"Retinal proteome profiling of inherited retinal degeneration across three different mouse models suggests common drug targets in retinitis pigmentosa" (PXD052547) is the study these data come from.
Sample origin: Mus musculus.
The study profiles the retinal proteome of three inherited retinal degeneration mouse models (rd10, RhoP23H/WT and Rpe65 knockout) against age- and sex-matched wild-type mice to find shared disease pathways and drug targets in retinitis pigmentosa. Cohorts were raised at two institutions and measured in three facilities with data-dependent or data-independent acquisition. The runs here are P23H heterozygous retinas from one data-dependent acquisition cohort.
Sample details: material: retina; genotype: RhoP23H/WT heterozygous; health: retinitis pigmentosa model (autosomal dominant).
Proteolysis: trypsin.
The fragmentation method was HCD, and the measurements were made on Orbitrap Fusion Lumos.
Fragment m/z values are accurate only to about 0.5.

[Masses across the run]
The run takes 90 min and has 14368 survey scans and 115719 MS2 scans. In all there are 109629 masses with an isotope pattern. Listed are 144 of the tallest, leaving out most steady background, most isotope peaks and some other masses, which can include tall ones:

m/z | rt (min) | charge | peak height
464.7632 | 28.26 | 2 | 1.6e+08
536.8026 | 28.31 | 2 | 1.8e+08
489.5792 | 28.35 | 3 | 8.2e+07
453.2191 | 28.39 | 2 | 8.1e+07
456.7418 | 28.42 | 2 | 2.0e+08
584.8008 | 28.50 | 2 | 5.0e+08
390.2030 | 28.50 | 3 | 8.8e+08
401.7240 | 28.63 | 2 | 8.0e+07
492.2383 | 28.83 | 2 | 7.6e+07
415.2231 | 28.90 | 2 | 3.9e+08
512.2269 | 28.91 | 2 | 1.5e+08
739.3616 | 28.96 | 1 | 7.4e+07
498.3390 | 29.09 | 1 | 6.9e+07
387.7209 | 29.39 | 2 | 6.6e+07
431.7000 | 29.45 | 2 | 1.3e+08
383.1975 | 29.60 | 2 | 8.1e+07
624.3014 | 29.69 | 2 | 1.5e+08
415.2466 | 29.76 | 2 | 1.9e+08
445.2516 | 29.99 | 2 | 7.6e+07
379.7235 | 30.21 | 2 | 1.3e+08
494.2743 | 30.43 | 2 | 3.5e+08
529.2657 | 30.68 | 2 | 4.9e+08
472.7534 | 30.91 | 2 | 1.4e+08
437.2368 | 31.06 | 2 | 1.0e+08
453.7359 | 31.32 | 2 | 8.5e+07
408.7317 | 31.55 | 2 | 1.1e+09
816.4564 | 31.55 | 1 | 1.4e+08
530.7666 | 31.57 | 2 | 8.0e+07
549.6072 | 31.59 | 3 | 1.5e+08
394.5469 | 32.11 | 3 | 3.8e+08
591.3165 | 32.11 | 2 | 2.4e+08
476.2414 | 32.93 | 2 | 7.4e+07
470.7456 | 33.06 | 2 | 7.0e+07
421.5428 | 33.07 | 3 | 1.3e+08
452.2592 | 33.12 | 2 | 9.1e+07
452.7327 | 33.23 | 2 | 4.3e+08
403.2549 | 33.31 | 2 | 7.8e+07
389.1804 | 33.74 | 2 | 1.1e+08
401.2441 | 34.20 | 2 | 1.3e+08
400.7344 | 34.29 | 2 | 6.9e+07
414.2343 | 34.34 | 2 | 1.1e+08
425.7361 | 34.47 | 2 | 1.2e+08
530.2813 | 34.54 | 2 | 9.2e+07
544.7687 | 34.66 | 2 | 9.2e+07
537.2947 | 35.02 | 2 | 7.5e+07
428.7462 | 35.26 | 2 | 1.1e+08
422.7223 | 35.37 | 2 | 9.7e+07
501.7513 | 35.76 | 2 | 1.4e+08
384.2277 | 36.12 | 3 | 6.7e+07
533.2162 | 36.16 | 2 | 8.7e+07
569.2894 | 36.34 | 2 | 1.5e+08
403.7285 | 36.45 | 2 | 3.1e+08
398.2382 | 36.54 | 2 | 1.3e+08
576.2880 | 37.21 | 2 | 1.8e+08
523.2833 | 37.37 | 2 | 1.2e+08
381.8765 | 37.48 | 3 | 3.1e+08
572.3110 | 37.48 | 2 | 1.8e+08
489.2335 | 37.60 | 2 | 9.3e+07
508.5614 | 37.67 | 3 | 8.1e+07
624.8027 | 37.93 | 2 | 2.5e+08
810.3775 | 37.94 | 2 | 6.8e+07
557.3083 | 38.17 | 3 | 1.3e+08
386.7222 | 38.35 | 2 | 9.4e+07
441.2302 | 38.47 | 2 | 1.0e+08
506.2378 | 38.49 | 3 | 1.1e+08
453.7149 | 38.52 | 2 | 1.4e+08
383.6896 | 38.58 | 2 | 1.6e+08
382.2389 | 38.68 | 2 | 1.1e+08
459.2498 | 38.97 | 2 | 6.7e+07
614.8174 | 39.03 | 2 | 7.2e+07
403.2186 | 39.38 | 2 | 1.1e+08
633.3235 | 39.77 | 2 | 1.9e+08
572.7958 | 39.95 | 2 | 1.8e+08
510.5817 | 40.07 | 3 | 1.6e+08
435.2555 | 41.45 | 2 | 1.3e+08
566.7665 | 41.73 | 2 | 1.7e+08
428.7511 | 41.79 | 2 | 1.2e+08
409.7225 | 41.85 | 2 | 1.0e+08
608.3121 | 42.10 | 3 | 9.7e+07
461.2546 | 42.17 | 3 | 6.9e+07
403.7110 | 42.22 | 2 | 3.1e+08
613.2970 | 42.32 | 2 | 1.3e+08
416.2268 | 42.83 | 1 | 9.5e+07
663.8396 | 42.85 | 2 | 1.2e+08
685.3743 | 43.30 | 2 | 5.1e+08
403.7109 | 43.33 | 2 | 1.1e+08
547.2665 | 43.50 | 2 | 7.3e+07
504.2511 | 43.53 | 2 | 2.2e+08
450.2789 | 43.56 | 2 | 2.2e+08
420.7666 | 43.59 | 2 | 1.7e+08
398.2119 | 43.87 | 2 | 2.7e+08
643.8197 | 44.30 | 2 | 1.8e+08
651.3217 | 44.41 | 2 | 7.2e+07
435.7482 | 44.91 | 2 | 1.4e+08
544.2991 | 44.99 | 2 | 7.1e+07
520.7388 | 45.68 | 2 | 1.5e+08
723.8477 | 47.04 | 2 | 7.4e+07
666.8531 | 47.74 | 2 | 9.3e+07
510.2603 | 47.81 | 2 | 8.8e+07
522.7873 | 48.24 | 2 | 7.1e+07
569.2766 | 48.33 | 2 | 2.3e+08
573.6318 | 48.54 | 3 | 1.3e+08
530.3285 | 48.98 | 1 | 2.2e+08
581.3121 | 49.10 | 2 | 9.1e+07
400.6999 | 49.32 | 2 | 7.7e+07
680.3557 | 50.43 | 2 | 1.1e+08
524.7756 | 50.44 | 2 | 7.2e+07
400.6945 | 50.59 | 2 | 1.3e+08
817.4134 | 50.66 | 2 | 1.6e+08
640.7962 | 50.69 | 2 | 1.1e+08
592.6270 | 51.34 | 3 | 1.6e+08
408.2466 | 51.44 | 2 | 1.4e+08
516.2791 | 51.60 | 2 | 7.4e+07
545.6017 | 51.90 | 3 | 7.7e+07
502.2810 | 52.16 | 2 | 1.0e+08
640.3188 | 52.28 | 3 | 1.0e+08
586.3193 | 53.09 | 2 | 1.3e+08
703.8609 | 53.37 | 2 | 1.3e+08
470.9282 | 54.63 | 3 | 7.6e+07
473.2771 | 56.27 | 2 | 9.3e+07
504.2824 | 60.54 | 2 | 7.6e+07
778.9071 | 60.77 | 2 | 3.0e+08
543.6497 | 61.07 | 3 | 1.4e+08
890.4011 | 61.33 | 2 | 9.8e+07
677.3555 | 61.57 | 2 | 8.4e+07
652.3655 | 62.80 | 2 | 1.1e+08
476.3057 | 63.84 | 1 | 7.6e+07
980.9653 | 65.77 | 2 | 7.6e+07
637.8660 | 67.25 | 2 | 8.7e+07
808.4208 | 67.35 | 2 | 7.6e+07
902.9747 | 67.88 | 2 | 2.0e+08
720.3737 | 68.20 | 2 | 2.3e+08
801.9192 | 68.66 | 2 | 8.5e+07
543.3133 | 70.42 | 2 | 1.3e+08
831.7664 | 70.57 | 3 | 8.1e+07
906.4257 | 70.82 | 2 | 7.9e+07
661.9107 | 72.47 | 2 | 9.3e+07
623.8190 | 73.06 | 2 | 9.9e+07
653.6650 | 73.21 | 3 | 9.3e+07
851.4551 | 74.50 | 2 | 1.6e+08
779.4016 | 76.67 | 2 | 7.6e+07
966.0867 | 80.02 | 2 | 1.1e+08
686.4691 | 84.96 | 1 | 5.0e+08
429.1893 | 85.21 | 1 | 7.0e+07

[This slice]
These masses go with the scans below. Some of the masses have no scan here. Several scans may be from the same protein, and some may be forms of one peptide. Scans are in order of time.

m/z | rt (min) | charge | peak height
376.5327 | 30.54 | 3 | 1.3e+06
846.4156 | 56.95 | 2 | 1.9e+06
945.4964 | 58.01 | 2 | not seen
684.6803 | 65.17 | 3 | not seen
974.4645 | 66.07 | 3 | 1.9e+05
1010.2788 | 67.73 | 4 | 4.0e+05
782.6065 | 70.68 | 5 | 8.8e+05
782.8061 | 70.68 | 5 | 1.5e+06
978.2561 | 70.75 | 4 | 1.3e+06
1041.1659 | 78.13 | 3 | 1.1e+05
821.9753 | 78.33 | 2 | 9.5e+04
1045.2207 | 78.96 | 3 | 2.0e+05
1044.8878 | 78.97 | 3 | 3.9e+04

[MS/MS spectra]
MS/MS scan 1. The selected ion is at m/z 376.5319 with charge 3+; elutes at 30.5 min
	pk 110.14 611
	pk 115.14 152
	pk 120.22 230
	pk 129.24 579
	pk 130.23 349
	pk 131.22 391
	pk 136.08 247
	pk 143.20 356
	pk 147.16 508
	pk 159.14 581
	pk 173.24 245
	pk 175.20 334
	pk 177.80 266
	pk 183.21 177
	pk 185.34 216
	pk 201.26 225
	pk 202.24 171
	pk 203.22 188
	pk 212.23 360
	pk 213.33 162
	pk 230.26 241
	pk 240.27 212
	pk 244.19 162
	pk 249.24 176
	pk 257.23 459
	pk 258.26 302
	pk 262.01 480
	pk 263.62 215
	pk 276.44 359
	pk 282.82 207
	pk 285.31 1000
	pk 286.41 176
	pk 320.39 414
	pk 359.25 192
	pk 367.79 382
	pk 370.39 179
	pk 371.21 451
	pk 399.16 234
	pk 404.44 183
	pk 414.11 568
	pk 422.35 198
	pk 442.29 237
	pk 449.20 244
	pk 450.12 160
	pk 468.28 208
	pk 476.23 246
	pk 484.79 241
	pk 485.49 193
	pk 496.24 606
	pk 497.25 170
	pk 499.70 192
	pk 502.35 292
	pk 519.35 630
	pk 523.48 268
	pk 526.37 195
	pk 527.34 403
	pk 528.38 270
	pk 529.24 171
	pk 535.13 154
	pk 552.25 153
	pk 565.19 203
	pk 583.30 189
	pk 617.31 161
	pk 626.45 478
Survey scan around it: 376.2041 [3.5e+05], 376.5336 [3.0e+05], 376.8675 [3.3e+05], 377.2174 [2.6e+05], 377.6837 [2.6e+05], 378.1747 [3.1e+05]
Rank 1: ASAASLVQHSR isolated at M+1, 30%
Protein: Retinal guanylyl cyclase 2 (Gucy2f, Q5SDA5), if the peptide is right
Annotated peaks: 110.14 (Imm-H); 131.22 (a2); 159.14 (b2); 175.20 (y1); 230.26 (b3); 244.19 (y2-H2O); 276.44 (y7^3); 414.11 (y7^2); 484.79 (y9^2); 527.34 (y4); 626.45 (y5)

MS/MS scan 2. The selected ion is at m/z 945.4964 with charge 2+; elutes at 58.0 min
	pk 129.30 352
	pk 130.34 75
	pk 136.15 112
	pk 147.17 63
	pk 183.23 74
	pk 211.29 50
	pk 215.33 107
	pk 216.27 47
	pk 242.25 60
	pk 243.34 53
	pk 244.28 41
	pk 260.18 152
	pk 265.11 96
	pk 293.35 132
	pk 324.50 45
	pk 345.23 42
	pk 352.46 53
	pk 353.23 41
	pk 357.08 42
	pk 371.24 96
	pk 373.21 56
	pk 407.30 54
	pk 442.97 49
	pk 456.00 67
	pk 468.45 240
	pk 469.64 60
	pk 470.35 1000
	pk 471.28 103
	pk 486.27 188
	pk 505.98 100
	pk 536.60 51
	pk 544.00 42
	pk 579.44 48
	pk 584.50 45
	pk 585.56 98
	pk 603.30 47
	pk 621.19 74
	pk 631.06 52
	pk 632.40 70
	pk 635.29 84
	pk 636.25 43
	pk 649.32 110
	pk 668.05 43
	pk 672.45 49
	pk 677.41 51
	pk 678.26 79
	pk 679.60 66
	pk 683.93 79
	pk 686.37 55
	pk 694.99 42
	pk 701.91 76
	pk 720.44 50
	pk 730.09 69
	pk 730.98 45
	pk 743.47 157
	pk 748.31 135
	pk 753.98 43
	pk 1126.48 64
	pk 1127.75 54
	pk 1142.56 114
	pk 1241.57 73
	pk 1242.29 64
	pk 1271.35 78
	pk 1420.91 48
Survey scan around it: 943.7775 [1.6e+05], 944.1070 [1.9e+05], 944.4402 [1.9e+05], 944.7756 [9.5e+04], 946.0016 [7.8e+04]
Rank 1: EIKDYVEAQAGTDPLLK, 99%
Protein: Guanine nucleotide-binding protein G(I)/G(S)/G(O) subunit gamma-T2 (Gngt2, Q61017)
Annotated peaks: 129.30 (y1-H2O); 136.15 (Imm-Y); 147.17 (y1); 215.33 (a2); 242.25 (y2-H2O); 260.18 (y2); 371.24 (b3); 373.21 (y3); 470.35 (y4); 471.28 (y4 isotope); 486.27 (b4); 585.56 (y5); 632.40 (b5-NH3); 649.32 (b5); 686.37 (y6); 720.44 (a6); 743.47 (y7); 748.31 (b6); 1142.56 (y11)

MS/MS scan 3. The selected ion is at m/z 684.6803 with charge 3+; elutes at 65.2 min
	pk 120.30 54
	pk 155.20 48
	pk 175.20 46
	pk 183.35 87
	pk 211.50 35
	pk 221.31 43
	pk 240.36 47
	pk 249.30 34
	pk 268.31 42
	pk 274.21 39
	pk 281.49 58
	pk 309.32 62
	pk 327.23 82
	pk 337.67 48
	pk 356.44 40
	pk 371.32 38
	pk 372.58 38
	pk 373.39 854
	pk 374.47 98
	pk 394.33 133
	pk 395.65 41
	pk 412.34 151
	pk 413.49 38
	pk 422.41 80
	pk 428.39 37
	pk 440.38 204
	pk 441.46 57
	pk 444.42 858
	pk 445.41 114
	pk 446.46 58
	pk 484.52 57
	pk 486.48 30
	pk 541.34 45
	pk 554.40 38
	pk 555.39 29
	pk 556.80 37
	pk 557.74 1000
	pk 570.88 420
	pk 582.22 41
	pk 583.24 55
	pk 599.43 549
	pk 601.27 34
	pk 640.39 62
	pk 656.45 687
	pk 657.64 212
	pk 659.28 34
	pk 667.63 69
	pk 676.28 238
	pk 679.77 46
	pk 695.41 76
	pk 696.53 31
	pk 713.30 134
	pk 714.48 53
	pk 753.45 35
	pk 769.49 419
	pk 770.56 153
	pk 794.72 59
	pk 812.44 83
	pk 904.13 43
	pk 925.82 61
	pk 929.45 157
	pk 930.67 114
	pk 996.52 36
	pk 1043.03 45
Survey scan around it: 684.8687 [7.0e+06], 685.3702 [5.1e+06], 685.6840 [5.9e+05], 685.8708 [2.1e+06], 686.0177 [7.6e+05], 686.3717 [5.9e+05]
Rank 1: no peptide assigned

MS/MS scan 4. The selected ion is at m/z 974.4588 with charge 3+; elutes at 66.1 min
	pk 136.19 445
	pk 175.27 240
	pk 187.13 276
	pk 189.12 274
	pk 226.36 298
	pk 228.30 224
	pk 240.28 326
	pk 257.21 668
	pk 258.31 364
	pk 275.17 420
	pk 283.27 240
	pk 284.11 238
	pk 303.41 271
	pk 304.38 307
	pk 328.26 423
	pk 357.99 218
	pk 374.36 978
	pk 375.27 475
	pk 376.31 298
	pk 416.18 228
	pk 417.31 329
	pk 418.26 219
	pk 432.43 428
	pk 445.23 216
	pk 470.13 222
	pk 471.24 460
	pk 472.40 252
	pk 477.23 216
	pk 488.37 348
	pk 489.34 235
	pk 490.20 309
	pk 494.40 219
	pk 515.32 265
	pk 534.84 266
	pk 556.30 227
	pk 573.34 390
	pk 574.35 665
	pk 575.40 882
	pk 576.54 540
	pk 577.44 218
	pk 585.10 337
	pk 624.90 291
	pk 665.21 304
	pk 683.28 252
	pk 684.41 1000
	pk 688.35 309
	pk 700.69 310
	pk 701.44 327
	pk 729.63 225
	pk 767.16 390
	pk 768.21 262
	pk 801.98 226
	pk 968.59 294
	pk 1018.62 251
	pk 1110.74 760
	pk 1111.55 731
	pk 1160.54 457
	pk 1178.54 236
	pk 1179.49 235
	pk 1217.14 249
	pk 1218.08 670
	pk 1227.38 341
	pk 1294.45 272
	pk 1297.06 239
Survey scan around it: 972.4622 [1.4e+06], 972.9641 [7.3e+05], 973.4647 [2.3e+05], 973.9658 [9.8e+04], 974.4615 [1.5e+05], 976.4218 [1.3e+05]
Rank 1: QGAAC[Carbamidomethyl]NVWYLNSVEMESLTGHQAVQK isolated at M+1, 65%; else QGAAC[Carbamidomethyl]NVWYLN[Deamidated]SVEMESLTGHQAVQK, 15%; else Q[Deamidated]GAAC[Carbamidomethyl]NVWYLNSVEMESLTGHQAVQK, 5%
Protein: Tensin-3 (Tns3, Q5SSZ5)
Annotated peaks (best match): 136.19 (Imm-Y); 257.21 (b3); 275.17 (y2); 328.26 (b4); 374.36 (y3); 445.23 (y4); 470.13 (b5-H2O); 488.37 (b5); 534.84 (y10^2); 556.30 (y5-NH3); 573.34 (y5); 665.21 (y12^2); 701.44 (b7); 729.63 (y13^2); 968.59 (precursor-H2O^3); 1110.74 (y19^2); 1160.54 (y20^2); 1217.14 (y21^2); 1297.06 (y22^2)

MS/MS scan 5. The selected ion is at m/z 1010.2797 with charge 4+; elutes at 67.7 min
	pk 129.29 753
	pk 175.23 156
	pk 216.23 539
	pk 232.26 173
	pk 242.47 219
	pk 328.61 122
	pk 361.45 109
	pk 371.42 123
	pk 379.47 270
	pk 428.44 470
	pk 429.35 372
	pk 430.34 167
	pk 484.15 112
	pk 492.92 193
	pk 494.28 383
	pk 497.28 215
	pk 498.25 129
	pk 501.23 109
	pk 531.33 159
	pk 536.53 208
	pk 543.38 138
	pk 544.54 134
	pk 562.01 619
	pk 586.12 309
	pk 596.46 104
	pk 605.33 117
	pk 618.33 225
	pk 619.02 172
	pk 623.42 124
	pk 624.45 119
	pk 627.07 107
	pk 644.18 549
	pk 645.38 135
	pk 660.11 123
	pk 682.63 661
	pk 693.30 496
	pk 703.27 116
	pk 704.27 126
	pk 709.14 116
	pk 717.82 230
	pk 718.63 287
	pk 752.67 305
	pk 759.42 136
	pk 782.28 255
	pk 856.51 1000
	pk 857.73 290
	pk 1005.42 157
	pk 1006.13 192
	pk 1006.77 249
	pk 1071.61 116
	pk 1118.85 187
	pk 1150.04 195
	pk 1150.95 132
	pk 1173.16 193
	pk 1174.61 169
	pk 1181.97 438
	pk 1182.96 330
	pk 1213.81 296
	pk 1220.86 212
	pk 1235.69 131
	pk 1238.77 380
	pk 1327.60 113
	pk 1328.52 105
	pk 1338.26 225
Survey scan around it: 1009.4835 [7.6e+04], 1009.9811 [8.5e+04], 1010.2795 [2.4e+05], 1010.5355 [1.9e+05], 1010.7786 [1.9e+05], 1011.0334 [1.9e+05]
Rank 1: KLHDEEIQELQAQIQ[Deamidated]EQHVQIDVDVSKPDLTAALR, 25%; else KLHDEEIQELQAQIQEQ[Deamidated]HVQIDVDVSKPDLTAALR, 20%; else KLHDEEIQELQAQIQEQHVQIDVDVSKPDLTAALR isolated at M+1, 20%; else KLHDEEIQELQAQIQEQHVQ[Deamidated]IDVDVSKPDLTAALR, 15%
Protein: Vimentin (Vim, P20152)
Annotated peaks (best match): 175.23 (y1); 242.47 (b2); 379.47 (b3); 492.92 (y9^2); 494.28 (b4); 497.28 (b8^2); 531.33 (y5); 536.53 (y10^2); 562.01 (b9^2); 586.12 (y11^2); 605.33 (b5-H2O); 618.33 (b10^2); 623.42 (b5); 660.11 (y18^3); 682.63 (b11^2); 693.30 (y13^2); 752.67 (b6); 759.42 (y7); 782.28 (b13^2); 856.51 (y8); 1006.13 (precursor-H2O^4); 1071.61 (y10); 1150.04 (b19^2); 1181.97 (y21^2); 1213.81 (b20^2); 1220.86 (y32^3); 1235.69 (b10); 1238.77 (y22^2); 1338.26 (y24^2)

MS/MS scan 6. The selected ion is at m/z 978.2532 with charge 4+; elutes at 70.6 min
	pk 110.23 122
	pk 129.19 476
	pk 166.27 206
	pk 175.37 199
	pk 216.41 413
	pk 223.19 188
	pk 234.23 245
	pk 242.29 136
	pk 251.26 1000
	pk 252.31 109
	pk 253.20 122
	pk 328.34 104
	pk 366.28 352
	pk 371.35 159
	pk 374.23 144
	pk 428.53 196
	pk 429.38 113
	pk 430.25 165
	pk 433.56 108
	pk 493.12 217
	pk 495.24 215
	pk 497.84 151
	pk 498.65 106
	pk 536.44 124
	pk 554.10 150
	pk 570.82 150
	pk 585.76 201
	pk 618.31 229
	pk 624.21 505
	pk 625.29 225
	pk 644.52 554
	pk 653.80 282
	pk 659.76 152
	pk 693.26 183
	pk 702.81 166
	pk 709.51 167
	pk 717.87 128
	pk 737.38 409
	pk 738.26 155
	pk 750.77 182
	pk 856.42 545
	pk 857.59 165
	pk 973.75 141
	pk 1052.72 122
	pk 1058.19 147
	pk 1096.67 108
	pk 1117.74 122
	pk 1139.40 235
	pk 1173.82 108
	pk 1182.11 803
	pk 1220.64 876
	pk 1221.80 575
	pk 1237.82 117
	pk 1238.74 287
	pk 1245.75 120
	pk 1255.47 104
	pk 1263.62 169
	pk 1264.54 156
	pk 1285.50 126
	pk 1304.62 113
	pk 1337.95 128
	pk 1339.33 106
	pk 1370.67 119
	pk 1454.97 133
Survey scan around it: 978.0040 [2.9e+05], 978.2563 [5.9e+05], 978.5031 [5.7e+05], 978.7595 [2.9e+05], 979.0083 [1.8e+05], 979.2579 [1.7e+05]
Rank 1: LHDEEIQELQAQIQ[Deamidated]EQHVQIDVDVSKPDLTAALR, 55%; else LHDEEIQELQAQIQEQ[Deamidated]HVQIDVDVSKPDLTAALR, 20%; else LHDEEIQELQAQIQEQHVQ[Deamidated]IDVDVSKPDLTAALR, 15%
Protein: Vimentin (Vim, P20152)
Annotated peaks (best match): 110.23 (Imm-H); 175.37 (y1); 223.19 (a2); 251.26 (b2); 366.28 (b3); 430.25 (y4); 433.56 (b7^2); 493.12 (y9^2); 495.24 (b4); 497.84 (b8^2); 536.44 (y10^2); 618.31 (b10^2); 624.21 (b5); 625.29 (b5 isotope); 644.52 (y6); 653.80 (b11^2 or y18-H2O^3); 702.81 (y19^3); 717.87 (b12^2); 737.38 (b6); 738.26 (b6 isotope); 856.42 (y8); 857.59 (y8 isotope); 1096.67 (y29^3); 1117.74 (y20^2); 1139.40 (y30^3); 1182.11 (y21^2); 1220.64 (y32^3); 1238.74 (y22^2); 1263.62 (b21^2); 1370.67 (b23^2); 1454.97 (b25-H2O^2)

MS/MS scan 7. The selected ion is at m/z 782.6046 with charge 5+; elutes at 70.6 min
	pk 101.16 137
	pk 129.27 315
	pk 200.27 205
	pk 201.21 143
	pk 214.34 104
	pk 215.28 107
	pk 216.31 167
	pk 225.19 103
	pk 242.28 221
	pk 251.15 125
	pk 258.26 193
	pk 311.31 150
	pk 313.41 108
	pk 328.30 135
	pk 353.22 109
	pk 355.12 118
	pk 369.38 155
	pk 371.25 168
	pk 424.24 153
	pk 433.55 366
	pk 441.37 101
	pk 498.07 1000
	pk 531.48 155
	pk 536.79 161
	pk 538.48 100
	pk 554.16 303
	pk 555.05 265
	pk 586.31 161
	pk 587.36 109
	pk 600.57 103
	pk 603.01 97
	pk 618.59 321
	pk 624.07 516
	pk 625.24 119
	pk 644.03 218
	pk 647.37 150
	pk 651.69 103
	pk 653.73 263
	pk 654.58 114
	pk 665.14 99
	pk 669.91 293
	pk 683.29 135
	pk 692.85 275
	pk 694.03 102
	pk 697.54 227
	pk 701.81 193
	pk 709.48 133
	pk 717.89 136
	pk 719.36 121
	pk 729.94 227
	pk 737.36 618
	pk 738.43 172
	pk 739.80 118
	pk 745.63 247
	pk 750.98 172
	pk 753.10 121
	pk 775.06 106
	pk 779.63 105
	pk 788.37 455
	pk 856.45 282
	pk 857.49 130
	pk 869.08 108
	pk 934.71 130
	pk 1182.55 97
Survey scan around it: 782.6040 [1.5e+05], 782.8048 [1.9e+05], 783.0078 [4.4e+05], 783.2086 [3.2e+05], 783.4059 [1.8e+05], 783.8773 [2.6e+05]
Rank 1: LHDEEIQELQAQIQEQHVQIDVDVSKPDLTAALR, 99%
Protein: Vimentin (Vim, P20152)
Annotated peaks: 251.15 (b2); 369.38 (b6^2); 433.55 (b7^2); 498.07 (b8^2); 554.16 (b9^2); 618.59 (b10^2); 624.07 (b5); 625.24 (b5 isotope); 653.73 (b11^2 or y18-H2O^3); 692.85 (y13^2); 737.36 (b6); 738.43 (b6 isotope); 745.63 (y20^3); 788.37 (y21^3); 856.45 (y8); 857.49 (y8 isotope)

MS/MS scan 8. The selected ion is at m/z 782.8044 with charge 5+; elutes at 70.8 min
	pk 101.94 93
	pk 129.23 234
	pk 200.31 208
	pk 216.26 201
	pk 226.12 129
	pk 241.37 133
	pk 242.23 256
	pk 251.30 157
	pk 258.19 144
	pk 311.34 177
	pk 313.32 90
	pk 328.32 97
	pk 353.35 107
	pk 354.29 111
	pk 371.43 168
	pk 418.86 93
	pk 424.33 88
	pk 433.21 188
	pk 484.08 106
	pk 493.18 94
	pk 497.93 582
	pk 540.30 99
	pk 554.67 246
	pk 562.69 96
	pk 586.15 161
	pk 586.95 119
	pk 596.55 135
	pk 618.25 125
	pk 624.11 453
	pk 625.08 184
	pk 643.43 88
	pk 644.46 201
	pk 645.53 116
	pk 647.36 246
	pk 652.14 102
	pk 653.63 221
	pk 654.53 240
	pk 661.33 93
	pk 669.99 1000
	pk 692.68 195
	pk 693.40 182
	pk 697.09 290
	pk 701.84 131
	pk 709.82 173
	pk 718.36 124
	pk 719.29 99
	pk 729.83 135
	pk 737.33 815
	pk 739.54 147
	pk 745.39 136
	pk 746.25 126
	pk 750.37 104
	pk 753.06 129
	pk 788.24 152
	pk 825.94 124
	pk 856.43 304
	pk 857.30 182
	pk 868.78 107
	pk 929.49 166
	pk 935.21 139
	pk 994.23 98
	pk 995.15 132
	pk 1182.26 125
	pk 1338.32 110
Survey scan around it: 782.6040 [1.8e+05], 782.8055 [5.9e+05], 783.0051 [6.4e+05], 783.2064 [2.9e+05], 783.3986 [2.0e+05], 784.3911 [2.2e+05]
Rank 1: LHDEEIQELQAQIQEQHVQIDVDVSKPDLTAALR isolated at M+1, 20%; else LHDEEIQELQAQ[Deamidated]IQEQHVQIDVDVSKPDLTAALR, 20%; else LHDEEIQELQAQIQ[Deamidated]EQHVQIDVDVSKPDLTAALR, 15%; else LHDEEIQELQAQIQEQ[Deamidated]HVQIDVDVSKPDLTAALR, 15%
Protein: Vimentin (Vim, P20152), if the peptide is right
Annotated peaks (best match): 251.30 (b2); 433.21 (b7^2); 497.93 (b8^2); 618.25 (b10^2); 624.11 (b5); 625.08 (b5 isotope); 643.43 (y12^2); 644.46 (y6); 737.33 (b6); 750.37 (y14^2); 788.24 (y21^3); 825.94 (y22^3); 856.43 (y8); 857.30 (y8 isotope); 868.78 (y23^3); 994.23 (b8)

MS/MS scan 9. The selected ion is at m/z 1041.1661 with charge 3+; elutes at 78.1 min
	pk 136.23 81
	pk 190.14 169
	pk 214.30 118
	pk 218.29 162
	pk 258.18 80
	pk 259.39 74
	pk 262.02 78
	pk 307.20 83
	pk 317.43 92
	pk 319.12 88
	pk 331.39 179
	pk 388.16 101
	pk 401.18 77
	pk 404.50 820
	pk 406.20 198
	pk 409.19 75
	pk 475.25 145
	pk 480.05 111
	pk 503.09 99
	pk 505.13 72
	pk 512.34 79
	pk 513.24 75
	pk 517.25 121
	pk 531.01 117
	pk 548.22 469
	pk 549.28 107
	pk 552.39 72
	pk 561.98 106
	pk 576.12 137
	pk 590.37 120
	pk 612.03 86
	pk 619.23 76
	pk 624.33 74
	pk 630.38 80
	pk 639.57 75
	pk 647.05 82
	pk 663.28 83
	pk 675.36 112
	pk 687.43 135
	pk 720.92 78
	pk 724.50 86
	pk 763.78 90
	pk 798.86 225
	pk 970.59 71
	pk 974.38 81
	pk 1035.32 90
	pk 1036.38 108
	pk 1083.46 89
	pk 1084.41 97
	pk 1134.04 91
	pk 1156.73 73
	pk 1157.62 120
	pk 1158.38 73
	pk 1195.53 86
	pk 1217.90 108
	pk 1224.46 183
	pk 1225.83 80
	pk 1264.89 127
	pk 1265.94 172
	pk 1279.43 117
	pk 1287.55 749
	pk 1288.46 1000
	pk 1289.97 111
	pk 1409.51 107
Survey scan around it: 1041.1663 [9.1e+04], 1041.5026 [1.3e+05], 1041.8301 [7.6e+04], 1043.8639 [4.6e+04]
Rank 1: GC[Carbamidomethyl]SNEPYFGSLTALVC[Carbamidomethyl]Q[Deamidated]HSITPLALPC[Carbamidomethyl]K, 55%; else GC[Carbamidomethyl]SNEPYFGSLTALVC[Carbamidomethyl]QHSITPLALPC[Carbamidomethyl]K isolated at M+1, 15%
Protein: Tensin-3 (Tns3, Q5SSZ5), if the peptide is right
Annotated peaks (best match): 136.23 (Imm-Y); 190.14 (a2); 218.29 (b2); 307.20 (y2); 401.18 (b4-H2O); 404.50 (y3); 517.25 (y4); 548.22 (b5); 549.28 (b5 isotope); 619.23 (y11^2); 675.36 (y18^3); 763.78 (y13^2); 798.86 (y7 or b15^2); 1035.32 (precursor-H2O^3); 1084.41 (y20^2); 1157.62 (y21^2); 1287.55 (y23^2); 1409.51 (y25^2)

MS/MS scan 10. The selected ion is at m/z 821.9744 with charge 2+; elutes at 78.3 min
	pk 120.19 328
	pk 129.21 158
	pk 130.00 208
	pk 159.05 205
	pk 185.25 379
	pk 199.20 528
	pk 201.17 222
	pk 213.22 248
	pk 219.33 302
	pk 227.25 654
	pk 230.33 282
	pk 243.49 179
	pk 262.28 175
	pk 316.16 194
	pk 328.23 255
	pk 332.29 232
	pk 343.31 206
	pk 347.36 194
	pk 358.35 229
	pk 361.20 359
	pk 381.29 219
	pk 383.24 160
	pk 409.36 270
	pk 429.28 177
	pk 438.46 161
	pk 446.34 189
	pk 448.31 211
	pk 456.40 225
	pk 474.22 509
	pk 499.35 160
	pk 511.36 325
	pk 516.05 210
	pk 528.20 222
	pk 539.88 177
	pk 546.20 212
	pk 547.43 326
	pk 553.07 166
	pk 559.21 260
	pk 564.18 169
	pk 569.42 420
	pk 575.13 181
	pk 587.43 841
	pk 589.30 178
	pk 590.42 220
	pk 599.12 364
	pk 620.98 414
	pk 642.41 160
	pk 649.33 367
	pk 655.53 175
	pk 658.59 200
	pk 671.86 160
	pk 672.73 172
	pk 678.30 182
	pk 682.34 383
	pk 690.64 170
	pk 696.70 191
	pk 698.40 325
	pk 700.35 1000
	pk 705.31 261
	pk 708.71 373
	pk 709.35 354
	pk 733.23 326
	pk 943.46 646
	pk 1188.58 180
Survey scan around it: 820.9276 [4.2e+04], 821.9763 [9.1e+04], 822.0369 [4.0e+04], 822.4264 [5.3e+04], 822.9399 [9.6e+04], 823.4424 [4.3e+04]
Rank 1: LLTQMLPLSVAESLK, 99%
Protein: Retinal guanylyl cyclase 2 (Gucy2f, Q5SDA5)
Annotated peaks: 129.21 (y1-H2O); 130.00 (y1-NH3); 199.20 (a2); 227.25 (b2); 328.23 (b3); 347.36 (y3); 438.46 (b4-H2O); 456.40 (b4); 547.43 (y5); 559.21 (a5); 569.42 (b5-H2O); 587.43 (b5); 658.59 (y12^2); 682.34 (b6-H2O); 700.35 (b6); 709.35 (y13^2); 733.23 (y7); 943.46 (y9)

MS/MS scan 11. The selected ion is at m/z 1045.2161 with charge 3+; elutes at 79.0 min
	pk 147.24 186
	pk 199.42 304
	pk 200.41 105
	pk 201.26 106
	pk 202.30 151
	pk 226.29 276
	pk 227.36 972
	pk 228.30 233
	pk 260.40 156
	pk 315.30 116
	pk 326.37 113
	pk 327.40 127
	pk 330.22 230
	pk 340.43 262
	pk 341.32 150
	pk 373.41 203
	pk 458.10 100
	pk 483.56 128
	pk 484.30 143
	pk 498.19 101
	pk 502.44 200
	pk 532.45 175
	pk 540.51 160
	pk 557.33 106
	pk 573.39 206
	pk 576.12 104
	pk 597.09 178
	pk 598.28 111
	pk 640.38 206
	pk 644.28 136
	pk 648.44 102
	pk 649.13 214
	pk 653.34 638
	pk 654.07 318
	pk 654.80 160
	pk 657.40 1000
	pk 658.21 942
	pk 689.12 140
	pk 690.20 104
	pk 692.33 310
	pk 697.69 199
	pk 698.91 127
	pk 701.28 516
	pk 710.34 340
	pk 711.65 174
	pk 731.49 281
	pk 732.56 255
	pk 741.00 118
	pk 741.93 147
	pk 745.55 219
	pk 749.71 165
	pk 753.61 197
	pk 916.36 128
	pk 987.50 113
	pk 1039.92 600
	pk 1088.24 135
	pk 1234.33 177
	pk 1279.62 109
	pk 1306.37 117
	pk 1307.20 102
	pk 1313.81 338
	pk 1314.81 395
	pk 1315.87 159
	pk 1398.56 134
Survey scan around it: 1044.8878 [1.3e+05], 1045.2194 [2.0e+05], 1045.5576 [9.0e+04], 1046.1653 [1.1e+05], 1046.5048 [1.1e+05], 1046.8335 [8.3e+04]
Rank 1: LLIPERDPLEEIAENSPQTAANSAAELLK isolated at M+1, 35%; else LLIPERDPLEEIAEN[Deamidated]SPQTAANSAAELLK, 25%; else LLIPERDPLEEIAENSPQ[Deamidated]TAANSAAELLK, 15%; else LLIPER[Deamidated]DPLEEIAENSPQTAANSAAELLK, 5%
Protein: Tensin-3 (Tns3, Q5SSZ5), if the peptide is right
Annotated peaks (best match): 147.24 (y1); 199.42 (a2); 227.36 (b2); 260.40 (y2); 340.43 (b3); 373.41 (y3); 502.44 (y4); 573.39 (y5); 653.34 (b11^2); 657.40 (y13^2); 701.28 (y14^2); 710.34 (b12^2); 731.49 (y7); 745.55 (b13^2); 987.50 (y10); 1313.81 (y13)

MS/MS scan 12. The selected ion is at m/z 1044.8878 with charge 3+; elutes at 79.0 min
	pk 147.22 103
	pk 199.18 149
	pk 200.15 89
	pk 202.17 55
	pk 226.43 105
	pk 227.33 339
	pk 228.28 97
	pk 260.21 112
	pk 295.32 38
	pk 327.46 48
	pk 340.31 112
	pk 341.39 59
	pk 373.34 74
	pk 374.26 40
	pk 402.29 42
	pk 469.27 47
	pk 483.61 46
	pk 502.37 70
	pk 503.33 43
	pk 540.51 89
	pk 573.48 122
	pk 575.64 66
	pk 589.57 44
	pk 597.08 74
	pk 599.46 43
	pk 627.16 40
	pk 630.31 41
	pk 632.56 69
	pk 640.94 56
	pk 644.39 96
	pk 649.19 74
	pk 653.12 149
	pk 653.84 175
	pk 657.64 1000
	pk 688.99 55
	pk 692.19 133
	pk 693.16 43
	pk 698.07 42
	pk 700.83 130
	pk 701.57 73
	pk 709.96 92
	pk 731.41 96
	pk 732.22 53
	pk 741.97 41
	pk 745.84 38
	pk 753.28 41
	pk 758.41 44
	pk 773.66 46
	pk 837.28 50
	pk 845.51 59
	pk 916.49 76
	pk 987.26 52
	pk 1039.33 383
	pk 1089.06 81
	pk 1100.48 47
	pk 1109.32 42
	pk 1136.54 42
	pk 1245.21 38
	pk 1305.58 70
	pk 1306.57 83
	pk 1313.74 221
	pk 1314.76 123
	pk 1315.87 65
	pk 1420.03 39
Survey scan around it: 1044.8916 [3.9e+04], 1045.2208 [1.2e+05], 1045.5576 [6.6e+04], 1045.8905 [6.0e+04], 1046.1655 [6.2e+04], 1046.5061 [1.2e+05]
Rank 1: LLIPERDPLEEIAENSPQTAANSAAELLK, 99%
Protein: Tensin-3 (Tns3, Q5SSZ5)
Annotated peaks: 147.22 (y1); 199.18 (a2); 227.33 (b2); 260.21 (y2); 340.31 (b3); 373.34 (y3); 502.37 (y4); 573.48 (y5); 644.39 (y6); 653.84 (b11^2); 657.64 (y13^2); 692.19 (y14-H2O^2); 700.83 (y14^2); 709.96 (b12^2); 731.41 (y7); 732.22 (y7 isotope); 845.51 (y8); 1039.33 (precursor-H2O^3); 1109.32 (b20^2); 1245.21 (b23^2); 1305.58 (b11); 1313.74 (y13); 1314.76 (y13 isotope)

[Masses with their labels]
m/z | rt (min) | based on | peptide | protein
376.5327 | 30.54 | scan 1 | ASAASLVQHSR isolated at M+1 (only a guess) | Gucy2f, if the peptide is right
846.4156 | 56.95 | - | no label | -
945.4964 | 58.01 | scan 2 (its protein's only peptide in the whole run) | EIKDYVEAQAGTDPLLK | Gngt2 (rests on one peptide)
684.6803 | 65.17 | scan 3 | no label | -
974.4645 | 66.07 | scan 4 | QGAAC[Carbamidomethyl]NVWYLNSVEMESLTGHQAVQK isolated at M+1 (modification uncertain) | Tns3
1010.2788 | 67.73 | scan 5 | KLHDEEIQELQAQIQ[Deamidated]EQHVQIDVDVSKPDLTAALR (modification uncertain) | Vim
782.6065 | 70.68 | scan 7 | LHDEEIQELQAQIQEQHVQIDVDVSKPDLTAALR | Vim
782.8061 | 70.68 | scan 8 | LHDEEIQELQAQIQEQHVQIDVDVSKPDLTAALR isolated at M+1 (only a guess) | Vim, if the peptide is right
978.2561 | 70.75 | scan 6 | LHDEEIQELQAQIQ[Deamidated]EQHVQIDVDVSKPDLTAALR (site uncertain) | Vim
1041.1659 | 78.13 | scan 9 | GC[Carbamidomethyl]SNEPYFGSLTALVC[Carbamidomethyl]Q[Deamidated]HSITPLALPC[Carbamidomethyl]K (uncertain) | Tns3, if the peptide is right
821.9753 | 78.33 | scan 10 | LLTQMLPLSVAESLK | Gucy2f
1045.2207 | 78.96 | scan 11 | LLIPERDPLEEIAENSPQTAANSAAELLK isolated at M+1 (only a guess) | Tns3, if the peptide is right
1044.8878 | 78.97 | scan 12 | LLIPERDPLEEIAENSPQTAANSAAELLK | Tns3

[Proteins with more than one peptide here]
- Scans 4 and 12: 2 peptides of Tensin-3 (Tns3, Q5SSZ5). These scans cover residues 1273-1327 of its 1440 residues. Scans 9 and 11 may belong here too.
- Scans 5, 6 and 7: 2 peptides of Vimentin (Vim, P20152). These scans cover residues 236-270 of its 466 residues. Scan 8 may belong here too.